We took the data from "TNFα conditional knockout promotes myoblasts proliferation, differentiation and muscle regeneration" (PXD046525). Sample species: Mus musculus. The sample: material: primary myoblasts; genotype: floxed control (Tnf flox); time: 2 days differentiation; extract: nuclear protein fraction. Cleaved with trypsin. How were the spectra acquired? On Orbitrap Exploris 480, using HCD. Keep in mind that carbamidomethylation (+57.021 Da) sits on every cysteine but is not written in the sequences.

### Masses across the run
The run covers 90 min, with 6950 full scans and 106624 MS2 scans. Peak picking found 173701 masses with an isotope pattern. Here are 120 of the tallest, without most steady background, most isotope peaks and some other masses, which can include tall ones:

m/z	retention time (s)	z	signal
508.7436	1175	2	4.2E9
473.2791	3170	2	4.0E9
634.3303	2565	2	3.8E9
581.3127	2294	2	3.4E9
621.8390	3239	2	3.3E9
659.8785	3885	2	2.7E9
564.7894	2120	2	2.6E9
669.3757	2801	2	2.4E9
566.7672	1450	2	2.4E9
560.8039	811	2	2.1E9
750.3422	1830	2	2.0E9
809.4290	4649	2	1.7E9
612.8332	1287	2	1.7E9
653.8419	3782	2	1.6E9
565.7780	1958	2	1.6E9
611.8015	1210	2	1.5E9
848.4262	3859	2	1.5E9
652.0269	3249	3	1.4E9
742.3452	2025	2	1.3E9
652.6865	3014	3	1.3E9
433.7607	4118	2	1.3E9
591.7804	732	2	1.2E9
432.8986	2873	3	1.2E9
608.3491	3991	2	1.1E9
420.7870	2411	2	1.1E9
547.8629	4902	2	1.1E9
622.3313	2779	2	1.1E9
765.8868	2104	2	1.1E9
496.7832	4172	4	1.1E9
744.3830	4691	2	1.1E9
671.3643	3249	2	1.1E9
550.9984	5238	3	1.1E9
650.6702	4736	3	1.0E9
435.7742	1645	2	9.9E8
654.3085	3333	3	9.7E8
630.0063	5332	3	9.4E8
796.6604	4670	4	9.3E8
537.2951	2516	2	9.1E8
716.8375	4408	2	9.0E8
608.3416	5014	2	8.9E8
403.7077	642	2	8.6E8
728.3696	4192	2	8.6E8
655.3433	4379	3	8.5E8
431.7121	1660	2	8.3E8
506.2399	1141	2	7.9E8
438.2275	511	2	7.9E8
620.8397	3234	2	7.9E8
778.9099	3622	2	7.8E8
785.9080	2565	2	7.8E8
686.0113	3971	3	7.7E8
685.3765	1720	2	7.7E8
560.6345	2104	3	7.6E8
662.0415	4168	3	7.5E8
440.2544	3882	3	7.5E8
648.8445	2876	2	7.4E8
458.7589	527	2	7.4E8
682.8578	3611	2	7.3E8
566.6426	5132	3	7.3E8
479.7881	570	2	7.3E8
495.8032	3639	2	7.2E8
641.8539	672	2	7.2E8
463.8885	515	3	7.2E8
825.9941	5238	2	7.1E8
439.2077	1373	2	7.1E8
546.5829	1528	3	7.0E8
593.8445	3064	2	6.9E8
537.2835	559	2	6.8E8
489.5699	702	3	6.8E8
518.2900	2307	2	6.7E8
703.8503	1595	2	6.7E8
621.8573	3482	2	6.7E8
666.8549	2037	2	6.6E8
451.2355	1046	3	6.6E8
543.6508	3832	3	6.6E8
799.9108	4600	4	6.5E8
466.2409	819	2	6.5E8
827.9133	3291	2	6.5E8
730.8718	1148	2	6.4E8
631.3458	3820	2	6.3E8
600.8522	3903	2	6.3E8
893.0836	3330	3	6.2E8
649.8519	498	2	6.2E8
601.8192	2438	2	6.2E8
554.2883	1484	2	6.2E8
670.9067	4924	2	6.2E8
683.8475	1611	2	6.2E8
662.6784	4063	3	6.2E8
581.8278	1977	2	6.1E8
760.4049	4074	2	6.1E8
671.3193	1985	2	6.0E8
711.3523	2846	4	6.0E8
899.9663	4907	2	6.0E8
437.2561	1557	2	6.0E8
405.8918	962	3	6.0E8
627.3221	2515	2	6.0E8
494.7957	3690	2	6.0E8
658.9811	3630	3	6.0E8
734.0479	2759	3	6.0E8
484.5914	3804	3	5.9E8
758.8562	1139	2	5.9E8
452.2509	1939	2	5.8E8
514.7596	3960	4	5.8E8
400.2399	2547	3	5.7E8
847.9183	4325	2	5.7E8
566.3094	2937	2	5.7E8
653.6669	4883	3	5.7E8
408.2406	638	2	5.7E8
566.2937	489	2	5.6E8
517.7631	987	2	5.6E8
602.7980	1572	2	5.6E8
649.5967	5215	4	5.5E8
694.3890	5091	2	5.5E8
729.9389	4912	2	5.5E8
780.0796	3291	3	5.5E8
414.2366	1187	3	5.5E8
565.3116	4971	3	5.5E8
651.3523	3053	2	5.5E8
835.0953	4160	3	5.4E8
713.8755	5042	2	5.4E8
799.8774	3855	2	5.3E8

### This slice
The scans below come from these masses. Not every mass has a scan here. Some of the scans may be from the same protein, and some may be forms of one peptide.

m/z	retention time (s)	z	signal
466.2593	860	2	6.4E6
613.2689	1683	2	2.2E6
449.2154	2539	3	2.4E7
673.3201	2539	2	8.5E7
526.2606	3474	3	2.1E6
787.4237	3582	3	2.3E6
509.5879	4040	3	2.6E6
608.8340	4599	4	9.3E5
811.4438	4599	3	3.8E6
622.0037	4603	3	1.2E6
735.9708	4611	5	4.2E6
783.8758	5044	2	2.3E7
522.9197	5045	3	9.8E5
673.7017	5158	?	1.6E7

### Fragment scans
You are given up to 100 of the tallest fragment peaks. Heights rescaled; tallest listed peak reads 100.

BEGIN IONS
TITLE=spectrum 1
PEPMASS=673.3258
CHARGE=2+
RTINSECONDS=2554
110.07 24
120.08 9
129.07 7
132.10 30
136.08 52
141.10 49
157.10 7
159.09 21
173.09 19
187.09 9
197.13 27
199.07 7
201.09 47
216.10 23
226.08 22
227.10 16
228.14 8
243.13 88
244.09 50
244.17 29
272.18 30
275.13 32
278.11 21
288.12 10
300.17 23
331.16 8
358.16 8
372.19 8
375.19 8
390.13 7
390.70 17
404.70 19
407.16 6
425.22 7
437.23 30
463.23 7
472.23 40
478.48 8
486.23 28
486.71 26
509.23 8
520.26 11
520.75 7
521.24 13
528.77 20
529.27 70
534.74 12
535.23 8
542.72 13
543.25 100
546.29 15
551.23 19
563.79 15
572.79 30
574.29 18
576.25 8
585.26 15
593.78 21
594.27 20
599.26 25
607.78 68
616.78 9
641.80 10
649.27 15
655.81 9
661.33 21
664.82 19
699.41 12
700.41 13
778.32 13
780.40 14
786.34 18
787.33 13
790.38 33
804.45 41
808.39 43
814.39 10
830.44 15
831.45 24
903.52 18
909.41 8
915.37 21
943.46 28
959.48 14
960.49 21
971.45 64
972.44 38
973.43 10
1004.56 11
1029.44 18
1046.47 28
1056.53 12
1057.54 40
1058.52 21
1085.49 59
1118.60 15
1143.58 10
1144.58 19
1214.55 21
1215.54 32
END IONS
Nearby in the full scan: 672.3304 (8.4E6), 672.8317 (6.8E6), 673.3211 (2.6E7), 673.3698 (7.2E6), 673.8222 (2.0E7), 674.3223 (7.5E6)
Assignments:
* 132.10 = y1 +L
* 375.19 = y3 +NE
* 909.41 = y7
* 1046.47 = y8 +H
* 616.78 = y9^2+ +W
* 300.17 = b2 +IW
* 437.23 = b3 +H
* 574.29 = b4 +H
* 661.33 = b5 +S
* 808.39 = b6 +F
* 404.70 = b6^2+
* 971.45 = b7 +Y
* 486.23 = b7^2+
* 1085.49 = b8 +N
* 543.25 = b8^2+
* 1214.55 = b9 +E
* 607.78 = b9^2+
* 243.13 = y2-H2O
* 358.16 = y3-NH3
* 1029.44 = y8-NH3
* 1215.54 = y9-NH3
* 790.38 = b6-H2O
* 534.74 = b8-NH3^2+
* 599.26 = b9-NH3^2+
* 272.18 = a2
* 546.29 = a4
* 780.40 = a6
* 943.46 = a7
* 664.82 = precursor-NH3^2+
* 216.10 = int NE-CO
* 226.08 = int NE-H2O
* 244.09 = int NE
* 275.13 = int HH
* 278.11 = int YN
* 407.16 = int YNE
* 535.23 = int HSFY
* 110.07 = immonium H
* 120.08 = immonium F
* 136.08 = immonium Y
* 159.09 = immonium W
ID: IWHHSFYNEL
Est. probability: 90%
From: Actin, aortic smooth muscle (Acta2, P62737) (or a close relative)

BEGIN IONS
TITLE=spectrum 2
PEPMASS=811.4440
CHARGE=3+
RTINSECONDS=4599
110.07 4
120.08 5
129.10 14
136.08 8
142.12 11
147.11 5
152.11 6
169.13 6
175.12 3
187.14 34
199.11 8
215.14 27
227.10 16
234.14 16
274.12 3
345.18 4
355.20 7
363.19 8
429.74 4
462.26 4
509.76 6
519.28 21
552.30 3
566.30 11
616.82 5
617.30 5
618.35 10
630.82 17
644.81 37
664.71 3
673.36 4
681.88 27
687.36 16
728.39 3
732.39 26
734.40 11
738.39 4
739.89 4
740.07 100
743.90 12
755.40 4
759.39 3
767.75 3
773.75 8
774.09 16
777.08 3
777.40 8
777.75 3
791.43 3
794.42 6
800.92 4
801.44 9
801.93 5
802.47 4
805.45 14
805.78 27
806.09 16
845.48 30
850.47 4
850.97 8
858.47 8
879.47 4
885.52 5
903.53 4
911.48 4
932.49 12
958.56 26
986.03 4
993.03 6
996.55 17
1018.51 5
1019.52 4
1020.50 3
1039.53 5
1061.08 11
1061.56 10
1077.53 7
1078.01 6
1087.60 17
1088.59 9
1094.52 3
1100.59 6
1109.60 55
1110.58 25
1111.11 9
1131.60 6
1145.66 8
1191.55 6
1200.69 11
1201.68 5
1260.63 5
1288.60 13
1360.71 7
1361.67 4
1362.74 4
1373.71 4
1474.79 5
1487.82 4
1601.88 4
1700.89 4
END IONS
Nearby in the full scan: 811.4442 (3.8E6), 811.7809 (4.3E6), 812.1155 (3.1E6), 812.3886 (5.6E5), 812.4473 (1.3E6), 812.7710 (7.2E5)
Assignments:
* 147.11 = y1 +K
* 234.14 = y2 +S
* 363.19 = y3 +E
* 462.26 = y4 +V
* 519.28 = y5 +G
* 618.35 = y6 +V
* 732.39 = y7 +N
* 845.48 = y8 +L
* 958.56 = y9 +L
* 1087.60 = y10 +E
* 1200.69 = y11 +L
* 1360.71 = y12 +C
* 1601.88 = y14 +KL
* 801.44 = y14^2+
* 932.49 = y16^2+ +FD
* 996.55 = y17^2+ +K
* 1061.08 = y18^2+ +E
* 1109.60 = y19^2+ +P
* 740.07 = y19^3+
* 773.75 = y20^3+ +T
* 215.14 = b2 +LT
* 616.82 = b10^2+
* 673.36 = b11^2+ +L
* 1474.79 = b12 +E
* 794.42 = b13^2+ +L
* 850.97 = b14^2+ +L
* 986.03 = b17^2+ +NVG
* 129.10 = y1-H2O
* 345.18 = y3-H2O
* 728.39 = y13-H2O^2+
* 1100.59 = y19-H2O^2+
* 552.30 = b5-NH3
* 187.14 = a2
* 805.45 = precursor-H2O^3+
* 805.78 = precursor-NH3^3+
* 199.11 = int TP
* 227.10 = int PE
* 274.12 = int LC
* 355.20 = int PEK
* 617.30 = int PEKFD
* 120.08 = immonium F
* 774.09 = y20^3+ M+1
ID: LTPEKFDKLCLELLNVGVESK
Est. probability: 99%
From: Eukaryotic translation initiation factor 4 gamma 2 (Eif4g2, Q62448)

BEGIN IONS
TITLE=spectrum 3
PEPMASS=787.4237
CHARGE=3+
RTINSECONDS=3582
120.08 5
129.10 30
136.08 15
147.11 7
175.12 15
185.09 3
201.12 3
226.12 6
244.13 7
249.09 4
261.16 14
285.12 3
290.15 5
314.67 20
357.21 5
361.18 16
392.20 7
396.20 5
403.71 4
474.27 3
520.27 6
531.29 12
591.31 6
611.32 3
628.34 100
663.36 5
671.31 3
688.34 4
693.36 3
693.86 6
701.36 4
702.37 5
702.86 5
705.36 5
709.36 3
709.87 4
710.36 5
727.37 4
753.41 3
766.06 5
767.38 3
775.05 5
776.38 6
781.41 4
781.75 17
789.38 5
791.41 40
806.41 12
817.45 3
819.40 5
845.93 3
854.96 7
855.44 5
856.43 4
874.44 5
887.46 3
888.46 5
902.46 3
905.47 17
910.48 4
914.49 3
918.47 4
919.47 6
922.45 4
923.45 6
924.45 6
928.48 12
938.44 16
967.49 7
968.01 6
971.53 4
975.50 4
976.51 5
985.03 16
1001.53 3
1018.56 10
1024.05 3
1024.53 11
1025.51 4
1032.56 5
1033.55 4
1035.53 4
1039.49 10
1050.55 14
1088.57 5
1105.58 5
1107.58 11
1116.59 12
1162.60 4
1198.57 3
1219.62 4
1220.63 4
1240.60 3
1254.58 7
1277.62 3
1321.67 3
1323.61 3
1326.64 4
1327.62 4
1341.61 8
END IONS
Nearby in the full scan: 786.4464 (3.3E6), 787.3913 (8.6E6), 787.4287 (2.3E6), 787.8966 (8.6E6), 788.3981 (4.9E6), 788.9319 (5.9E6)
Assignments:
* 147.11 = y1 +K
* 261.16 = y2 +N
* 392.20 = y3 +M
* 1035.53 = y9
* 817.45 = y14^2+
* 910.48 = y16^2+ +AD
* 967.49 = y17^2+ +N
* 1024.05 = y18^2+ +L
* 1116.59 = y20^2+ +GQ
* 727.37 = b7
* 856.43 = b8 +E
* 663.36 = b12^2+
* 854.96 = b16^2+
* 928.48 = b17^2+ +F
* 985.03 = b18^2+ +L
* 1050.55 = b19^2+ +M
* 1107.58 = b20^2+ +N
* 129.10 = y1-H2O
* 244.13 = y2-NH3
* 361.18 = y6-H2O^2+
* 709.36 = b7-H2O
* 710.36 = b7-NH3
* 1039.49 = b10-NH3
* 845.93 = b16-H2O^2+
* 919.47 = b17-H2O^2+
* 976.51 = b18-NH3^2+
* 781.41 = precursor-H2O^3+
* 781.75 = precursor-NH3^3+
* 120.08 = immonium F
ID: KGQLNADEISLRPAQSFLMNK
Est. probability: 90%
From: Eukaryotic translation initiation factor 4 gamma 2 (Eif4g2, Q62448)
Probable second peptide in the scan: KDLYANNVLSGGTTMYPGIADR, 3+, precursor 786.06. Ions: y1 175.12, y2 290.15, b3 357.21, y4 474.27, y5 531.29, b5 591.31, y6 628.34, b6 705.36, y7 791.41, b7 819.40, b8 918.47, y8 922.45

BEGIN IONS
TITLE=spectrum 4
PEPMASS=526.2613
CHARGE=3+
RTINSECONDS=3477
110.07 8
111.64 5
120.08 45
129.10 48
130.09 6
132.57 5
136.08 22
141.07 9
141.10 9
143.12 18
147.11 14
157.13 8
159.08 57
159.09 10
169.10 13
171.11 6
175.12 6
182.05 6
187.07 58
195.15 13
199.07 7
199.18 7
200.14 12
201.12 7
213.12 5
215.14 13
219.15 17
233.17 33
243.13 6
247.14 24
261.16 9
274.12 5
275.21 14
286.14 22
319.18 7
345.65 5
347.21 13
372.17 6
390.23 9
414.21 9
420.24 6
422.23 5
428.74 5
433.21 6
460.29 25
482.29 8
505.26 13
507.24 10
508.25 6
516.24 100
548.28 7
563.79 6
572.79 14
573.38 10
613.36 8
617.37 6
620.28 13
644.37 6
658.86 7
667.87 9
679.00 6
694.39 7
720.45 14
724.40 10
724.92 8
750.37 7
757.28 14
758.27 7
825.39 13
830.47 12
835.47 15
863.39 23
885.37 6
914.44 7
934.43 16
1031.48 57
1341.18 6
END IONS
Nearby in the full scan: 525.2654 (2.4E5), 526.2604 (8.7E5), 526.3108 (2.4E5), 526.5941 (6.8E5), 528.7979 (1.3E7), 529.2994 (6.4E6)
Assignments:
* 147.11 = y1 +K
* 275.21 = y2 +K
* 390.23 = y3 +D
* 505.26 = y4 +N(deam)
* 620.28 = y5 +D
* 863.39 = y7 +GW
* 934.43 = y8 +A
* 1031.48 = y9 +P
* 516.24 = y9^2+
* 572.79 = y10^2+ +I
* 187.07 = b2 +DA
* 286.14 = b3 +V
* 433.21 = b4 +F
* 129.10 = y1-H2O
* 130.09 = y1-NH3
* 507.24 = y9-H2O^2+
* 159.08 = a2
* 141.10 = int PA-CO
* 143.12 = int AV-CO
* 169.10 = int PA
* 171.11 = int AV
* 219.15 = int VF-CO
* 233.17 = int FI-CO
* 247.14 = int VF
* 261.16 = int FI
* 120.08 = immonium F
* 159.09 = immonium W
ID: DAVFIPAGWDN(deam)DKK
Est. probability: 99%
From: Cytoplasmic dynein 1 light intermediate chain 1 (Dync1li1, Q8R1Q8)

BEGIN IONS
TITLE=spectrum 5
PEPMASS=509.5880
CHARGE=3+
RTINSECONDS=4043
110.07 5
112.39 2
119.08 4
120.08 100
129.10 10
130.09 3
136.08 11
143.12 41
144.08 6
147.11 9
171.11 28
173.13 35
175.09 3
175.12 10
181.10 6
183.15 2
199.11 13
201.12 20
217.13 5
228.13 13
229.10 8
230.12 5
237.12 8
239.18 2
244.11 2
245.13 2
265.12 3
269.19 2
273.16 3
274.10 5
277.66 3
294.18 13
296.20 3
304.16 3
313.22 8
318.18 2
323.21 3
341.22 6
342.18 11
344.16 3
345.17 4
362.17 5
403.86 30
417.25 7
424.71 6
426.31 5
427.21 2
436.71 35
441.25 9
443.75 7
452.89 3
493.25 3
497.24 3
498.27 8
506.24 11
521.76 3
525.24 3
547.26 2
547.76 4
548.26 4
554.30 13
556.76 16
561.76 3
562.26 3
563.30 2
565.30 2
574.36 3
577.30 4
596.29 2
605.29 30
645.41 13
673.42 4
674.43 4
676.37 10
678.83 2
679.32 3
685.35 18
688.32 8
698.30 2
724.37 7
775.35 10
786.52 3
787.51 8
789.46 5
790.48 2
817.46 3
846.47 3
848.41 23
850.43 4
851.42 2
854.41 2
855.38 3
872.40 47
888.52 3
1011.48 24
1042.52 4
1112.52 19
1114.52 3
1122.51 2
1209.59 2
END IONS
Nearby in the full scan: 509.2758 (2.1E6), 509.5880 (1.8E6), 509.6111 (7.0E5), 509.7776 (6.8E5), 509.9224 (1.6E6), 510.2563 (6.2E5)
Assignments:
* 175.12 = y1 +R
* 304.16 = y2 +E
* 417.25 = y3 +L
* 554.30 = y4 +H
* 277.66 = y4^2+
* 685.35 = y5 +M
* 848.41 = y6 +Y
* 424.71 = y6^2+
* 1011.48 = y7 +Y
* 506.24 = y7^2+
* 1112.52 = y8 +T
* 556.76 = y8^2+
* 605.29 = y9^2+ +P
* 403.86 = y9^3+
* 678.83 = y10^2+ +F
* 452.89 = y10^3+
* 171.11 = b2 +GL
* 318.18 = b3 +F
* 547.76 = y8-H2O^2+
* 498.27 = b5-H2O
* 143.12 = a2
* 181.10 = int PT-H2O
* 199.11 = int PT
* 217.13 = int FP-CO
* 237.12 = int TY-CO
* 245.13 = int FP
* 265.12 = int TY
* 344.16 = int PTY-H2O
* 362.17 = int PTY
* 525.24 = int PTYY
* 110.07 = immonium H
* 120.08 = immonium F
* 136.08 = immonium Y
* 548.26 = y8-H2O^2+ M+1
ID: GLFPTYYMHLER
Est. probability: 99%
From: Tubby-related protein 3 (Tulp3, O88413)
Probable second peptide in the scan: SLLGLGLPSGGFHDR, 3+, precursor 509.28. Ions: b2 201.12, y3 427.21, y6 688.32, y7 775.35, y8 872.40

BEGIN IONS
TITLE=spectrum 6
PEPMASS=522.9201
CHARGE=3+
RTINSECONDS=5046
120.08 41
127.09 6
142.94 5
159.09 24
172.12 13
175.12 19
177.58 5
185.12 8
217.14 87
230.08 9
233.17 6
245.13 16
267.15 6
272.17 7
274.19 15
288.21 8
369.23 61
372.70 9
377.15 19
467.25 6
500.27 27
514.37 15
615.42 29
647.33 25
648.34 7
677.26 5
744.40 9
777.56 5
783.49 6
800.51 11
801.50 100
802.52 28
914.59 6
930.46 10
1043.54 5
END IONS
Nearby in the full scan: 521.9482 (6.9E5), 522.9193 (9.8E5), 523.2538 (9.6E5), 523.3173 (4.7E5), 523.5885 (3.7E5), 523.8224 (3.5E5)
Assignments:
* 175.12 = y1 +R
* 272.17 = y2 +P
* 369.23 = y3 +P
* 185.12 = y3^2+
* 500.27 = y4 +M
* 647.33 = y5 +F
* 744.40 = y6 +P
* 372.70 = y6^2+
* 930.46 = y8 +EG
* 1043.54 = y9 +L
* 230.08 = b2 +ND
* 377.15 = b3 +F
* 120.08 = immonium F
ID: NDFFLEGPFMPPR
Est. probability: 99%
From: a variant or close relative of Eukaryotic translation initiation factor 4 gamma 2 (Eif4g2, Q62448)

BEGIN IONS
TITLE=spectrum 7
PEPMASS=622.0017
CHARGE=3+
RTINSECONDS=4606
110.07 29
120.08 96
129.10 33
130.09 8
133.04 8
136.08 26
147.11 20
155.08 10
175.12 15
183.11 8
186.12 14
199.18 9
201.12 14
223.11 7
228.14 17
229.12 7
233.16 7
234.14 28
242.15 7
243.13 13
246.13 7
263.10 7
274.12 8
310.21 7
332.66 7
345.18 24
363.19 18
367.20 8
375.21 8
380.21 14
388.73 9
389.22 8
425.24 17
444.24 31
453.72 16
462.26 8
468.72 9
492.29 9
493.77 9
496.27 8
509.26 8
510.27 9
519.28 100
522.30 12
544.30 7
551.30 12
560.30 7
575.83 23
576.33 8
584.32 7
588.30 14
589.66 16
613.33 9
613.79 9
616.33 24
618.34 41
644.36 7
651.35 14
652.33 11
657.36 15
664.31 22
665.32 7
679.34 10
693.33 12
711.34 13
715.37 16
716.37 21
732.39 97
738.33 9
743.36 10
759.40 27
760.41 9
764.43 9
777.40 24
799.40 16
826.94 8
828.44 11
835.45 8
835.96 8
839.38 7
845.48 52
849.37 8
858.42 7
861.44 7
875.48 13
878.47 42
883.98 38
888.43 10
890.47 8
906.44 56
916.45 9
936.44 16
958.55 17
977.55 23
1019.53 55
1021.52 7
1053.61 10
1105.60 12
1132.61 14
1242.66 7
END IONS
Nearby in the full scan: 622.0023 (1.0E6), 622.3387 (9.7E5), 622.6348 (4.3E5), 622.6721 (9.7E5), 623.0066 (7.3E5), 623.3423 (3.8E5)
Compared with scan 2, the neutral mass is about 568.33 Da lighter. Recurring here: that scan's y2, y3, y4, y5, y6, y7, y8 and y9. Shifted by that mass, divided by the ion's charge: scan 2's b10^2+ to 332.66 (b5^2+ here), b12 to 906.44 (b7 here), b13^2+ to 510.27 (b8^2+ here).
Assignments:
* 147.11 = y1 +K
* 234.14 = y2 +S
* 363.19 = y3 +E
* 462.26 = y4 +V
* 519.28 = y5 +G
* 618.34 = y6 +V
* 732.39 = y7 +N
* 845.48 = y8 +L
* 958.55 = y9 +L
* 544.30 = y10^2+ +E
* 263.10 = b2 +FD
* 664.31 = b5 +KLC
* 332.66 = b5^2+
* 777.40 = b6 +L
* 906.44 = b7 +E
* 453.72 = b7^2+
* 1019.53 = b8 +L
* 510.27 = b8^2+
* 1132.61 = b9 +L
* 129.10 = y1-H2O
* 130.09 = y1-NH3
* 345.18 = y3-H2O
* 715.37 = y7-NH3
* 828.44 = y8-NH3
* 759.40 = b6-H2O
* 888.43 = b7-H2O
* 616.33 = precursor-NH3^3+
* 201.12 = int VE-CO
* 228.14 = int LN
* 229.12 = int VE
* 243.13 = int LE
* 246.13 = int LC-CO
* 274.12 = int LC
* 120.08 = immonium F
* 133.04 = immonium C(cam)
ID: FDKLCLELLNVGVESK
Est. probability: 99%
From: Eukaryotic translation initiation factor 4 gamma 2 (Eif4g2, Q62448)

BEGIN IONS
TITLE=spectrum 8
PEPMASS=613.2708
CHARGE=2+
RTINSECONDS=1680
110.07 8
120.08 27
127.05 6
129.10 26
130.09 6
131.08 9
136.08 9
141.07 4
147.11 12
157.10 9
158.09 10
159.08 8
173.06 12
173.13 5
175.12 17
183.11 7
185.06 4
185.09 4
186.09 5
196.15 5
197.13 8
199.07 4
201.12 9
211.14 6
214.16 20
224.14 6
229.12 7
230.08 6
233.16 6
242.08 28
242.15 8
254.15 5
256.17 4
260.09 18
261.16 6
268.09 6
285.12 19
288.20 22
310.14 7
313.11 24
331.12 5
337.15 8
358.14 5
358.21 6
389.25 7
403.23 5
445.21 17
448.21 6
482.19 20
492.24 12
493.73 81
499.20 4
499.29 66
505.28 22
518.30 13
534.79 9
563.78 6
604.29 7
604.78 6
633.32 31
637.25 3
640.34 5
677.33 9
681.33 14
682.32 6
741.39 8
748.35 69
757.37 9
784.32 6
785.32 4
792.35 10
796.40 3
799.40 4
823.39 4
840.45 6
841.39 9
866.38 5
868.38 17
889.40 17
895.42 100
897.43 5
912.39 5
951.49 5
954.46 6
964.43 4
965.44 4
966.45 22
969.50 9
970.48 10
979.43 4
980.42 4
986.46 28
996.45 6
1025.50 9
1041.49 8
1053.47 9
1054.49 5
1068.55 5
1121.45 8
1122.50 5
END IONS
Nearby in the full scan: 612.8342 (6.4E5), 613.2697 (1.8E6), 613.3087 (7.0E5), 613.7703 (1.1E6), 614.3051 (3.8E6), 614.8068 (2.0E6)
Assignments:
* 175.12 = y1 +R
* 288.20 = y2 +L
* 389.25 = y3 +T
* 518.30 = y4 +E
* 633.32 = y5 +D
* 748.35 = y6 +D
* 895.42 = y7 +F
* 448.21 = y7^2+
* 966.45 = y8 +A
* 173.06 = b2 +GD
* 260.09 = b3 +S
* 331.12 = b4 +A
* 158.09 = y1-NH3
* 242.08 = b3-H2O
* 313.11 = b4-H2O
* 120.08 = immonium F
ID: GDSAFDDETLR
Est. probability: 99%
From: Tubby-related protein 3 (Tulp3, O88413)

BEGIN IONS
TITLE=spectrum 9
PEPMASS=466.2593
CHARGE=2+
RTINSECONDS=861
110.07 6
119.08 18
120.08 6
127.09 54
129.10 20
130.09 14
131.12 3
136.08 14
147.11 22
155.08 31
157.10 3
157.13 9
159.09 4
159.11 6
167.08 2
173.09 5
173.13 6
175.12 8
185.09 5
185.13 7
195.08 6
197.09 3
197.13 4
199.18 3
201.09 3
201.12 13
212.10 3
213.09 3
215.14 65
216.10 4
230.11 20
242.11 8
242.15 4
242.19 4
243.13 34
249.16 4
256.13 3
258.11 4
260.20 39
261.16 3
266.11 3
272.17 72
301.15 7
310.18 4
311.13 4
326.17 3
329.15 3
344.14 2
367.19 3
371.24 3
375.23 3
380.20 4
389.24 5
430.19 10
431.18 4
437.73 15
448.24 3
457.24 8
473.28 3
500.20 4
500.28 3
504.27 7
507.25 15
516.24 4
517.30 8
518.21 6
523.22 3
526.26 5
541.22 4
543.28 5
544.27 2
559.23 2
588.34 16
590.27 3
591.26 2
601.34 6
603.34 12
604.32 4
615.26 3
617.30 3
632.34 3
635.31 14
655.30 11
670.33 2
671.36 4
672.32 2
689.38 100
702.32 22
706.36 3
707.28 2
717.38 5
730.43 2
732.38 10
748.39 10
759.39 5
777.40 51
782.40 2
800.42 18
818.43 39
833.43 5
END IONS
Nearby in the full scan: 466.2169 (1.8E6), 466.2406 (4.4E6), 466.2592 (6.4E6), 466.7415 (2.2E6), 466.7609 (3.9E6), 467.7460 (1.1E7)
Assignments:
* 147.11 = y1 +K
* 260.20 = y2 +L
* 389.24 = y3 +E
* 517.30 = y4 +Q
* 588.34 = y5 +A
* 689.38 = y6 +T
* 818.43 = y7 +E
* 243.13 = b2 +LE
* 543.28 = b5 +TAQ
* 672.32 = b6 +E
* 129.10 = y1-H2O
* 130.09 = y1-NH3
* 242.19 = y2-H2O
* 800.42 = y7-H2O
* 326.17 = b3-H2O
* 215.14 = a2
* 301.15 = int TAQ
* 430.19 = int ETAQ
ID: LETAQELK
Est. probability: 99%
From: Nucleoporin p58/p45 (Nup58, Q8R332)
Probable second peptide in the scan: GPSSVEDIK, 2+, precursor 466.24. Ions: b2 155.08, b3 242.11, b4 329.15, y3 375.23, y4 504.27, y5 603.34, y7 777.40

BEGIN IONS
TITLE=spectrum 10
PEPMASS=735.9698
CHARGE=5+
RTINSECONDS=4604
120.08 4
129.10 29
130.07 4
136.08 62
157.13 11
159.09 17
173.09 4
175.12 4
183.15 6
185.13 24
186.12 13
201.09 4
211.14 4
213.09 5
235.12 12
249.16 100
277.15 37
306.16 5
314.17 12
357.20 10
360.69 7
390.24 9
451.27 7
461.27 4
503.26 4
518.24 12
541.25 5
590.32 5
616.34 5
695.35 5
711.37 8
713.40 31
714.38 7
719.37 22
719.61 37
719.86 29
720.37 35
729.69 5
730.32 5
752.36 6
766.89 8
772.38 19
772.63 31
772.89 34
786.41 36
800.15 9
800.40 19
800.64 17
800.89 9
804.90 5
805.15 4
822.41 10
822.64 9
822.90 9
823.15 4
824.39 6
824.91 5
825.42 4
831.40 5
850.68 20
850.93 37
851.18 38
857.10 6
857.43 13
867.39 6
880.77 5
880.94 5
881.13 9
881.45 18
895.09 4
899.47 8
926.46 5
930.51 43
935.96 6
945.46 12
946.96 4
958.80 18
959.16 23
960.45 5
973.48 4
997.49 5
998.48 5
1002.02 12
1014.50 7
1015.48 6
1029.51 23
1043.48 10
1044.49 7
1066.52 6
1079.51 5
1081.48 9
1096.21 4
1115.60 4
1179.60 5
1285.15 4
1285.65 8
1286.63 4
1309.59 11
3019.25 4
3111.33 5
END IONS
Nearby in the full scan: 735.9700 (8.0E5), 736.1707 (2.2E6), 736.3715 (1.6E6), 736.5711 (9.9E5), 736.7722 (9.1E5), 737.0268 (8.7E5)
Assignments:
* 175.12 = y1 +R
* 451.27 = y3 +LY
* 720.37 = y6 +PGD
* 360.69 = y6^2+
* 930.51 = y8 +PI
* 1115.60 = y10 +GK
* 766.89 = y13^2+ +CWA
* 824.39 = y14^2+ +D
* 880.94 = y15^2+ +L
* 945.46 = y16^2+ +E
* 1002.02 = y17^2+ +L
* 786.41 = y20^3+ +PEK
* 1285.15 = y22^2+ +PD
* 857.10 = y22^3+
* 880.77 = y23^3+ +A
* 926.46 = y24^3+ +H
* 958.80 = y25^3+ +P
* 1029.51 = y27^3+ +PD
* 1096.21 = y29^3+ +AE
* 277.15 = b2 +YI
* 390.24 = b3 +L
* 461.27 = b4 +A
* 590.32 = b5 +E
* 1309.59 = b23^2+
* 881.45 = b8-H2O
* 249.16 = a2
* 306.16 = int PHA
* 314.17 = int LAE
* 518.24 = int PDPHA
* 136.08 = immonium Y
* 159.09 = immonium W
* 857.43 = y22^3+ M+1
* 1285.65 = y22^2+ M+1
ID: YILAEPDPHAPDPEKLELDCWAGKPIPGDLYR
Est. probability: 98%
From: Set1/Ash2 histone methyltransferase complex subunit ASH2 (Ash2l, Q91X20)
Probable second peptide in the scan: AEHSVDIDVDIDWPIAEQR, 3+, precursor 736.69. Ions: b2 201.09, y4 503.26, y5 616.34, y6 713.40, b7 752.36, b8 867.39, y7 899.47, y8 1014.50, b10 1081.48

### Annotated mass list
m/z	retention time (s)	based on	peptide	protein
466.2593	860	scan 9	LETAQELK	Nup58
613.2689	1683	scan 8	GDSAFDDETLR	Tulp3
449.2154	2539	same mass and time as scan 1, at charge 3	IWHHSFYNEL	Acta2 (or a close relative)
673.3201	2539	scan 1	IWHHSFYNEL	Acta2 (or a close relative)
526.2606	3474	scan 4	DAVFIPAGWDN(deam)DKK	Dync1li1
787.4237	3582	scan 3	KGQLNADEISLRPAQSFLMNK	Eif4g2
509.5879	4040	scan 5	GLFPTYYMHLER	Tulp3
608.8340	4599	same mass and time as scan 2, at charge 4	LTPEKFDKLCLELLNVGVESK	Eif4g2
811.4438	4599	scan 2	LTPEKFDKLCLELLNVGVESK	Eif4g2
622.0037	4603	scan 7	FDKLCLELLNVGVESK	Eif4g2
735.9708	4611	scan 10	YILAEPDPHAPDPEKLELDCWAGKPIPGDLYR	Ash2l
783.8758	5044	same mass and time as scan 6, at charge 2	NDFFLEGPFMPPR	a variant or close relative of Eif4g2
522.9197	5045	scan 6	NDFFLEGPFMPPR	a variant or close relative of Eif4g2
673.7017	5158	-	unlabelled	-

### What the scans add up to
- Scans 2, 3, 6 and 7: 4 peptides of Eukaryotic translation initiation factor 4 gamma 2 (Eif4g2, Q62448) or of its close relatives.
- Scans 5 and 8: 2 peptides of Tubby-related protein 3 (Tulp3, O88413). These scans cover residues 12-22 and 234-245 of its 460 residues.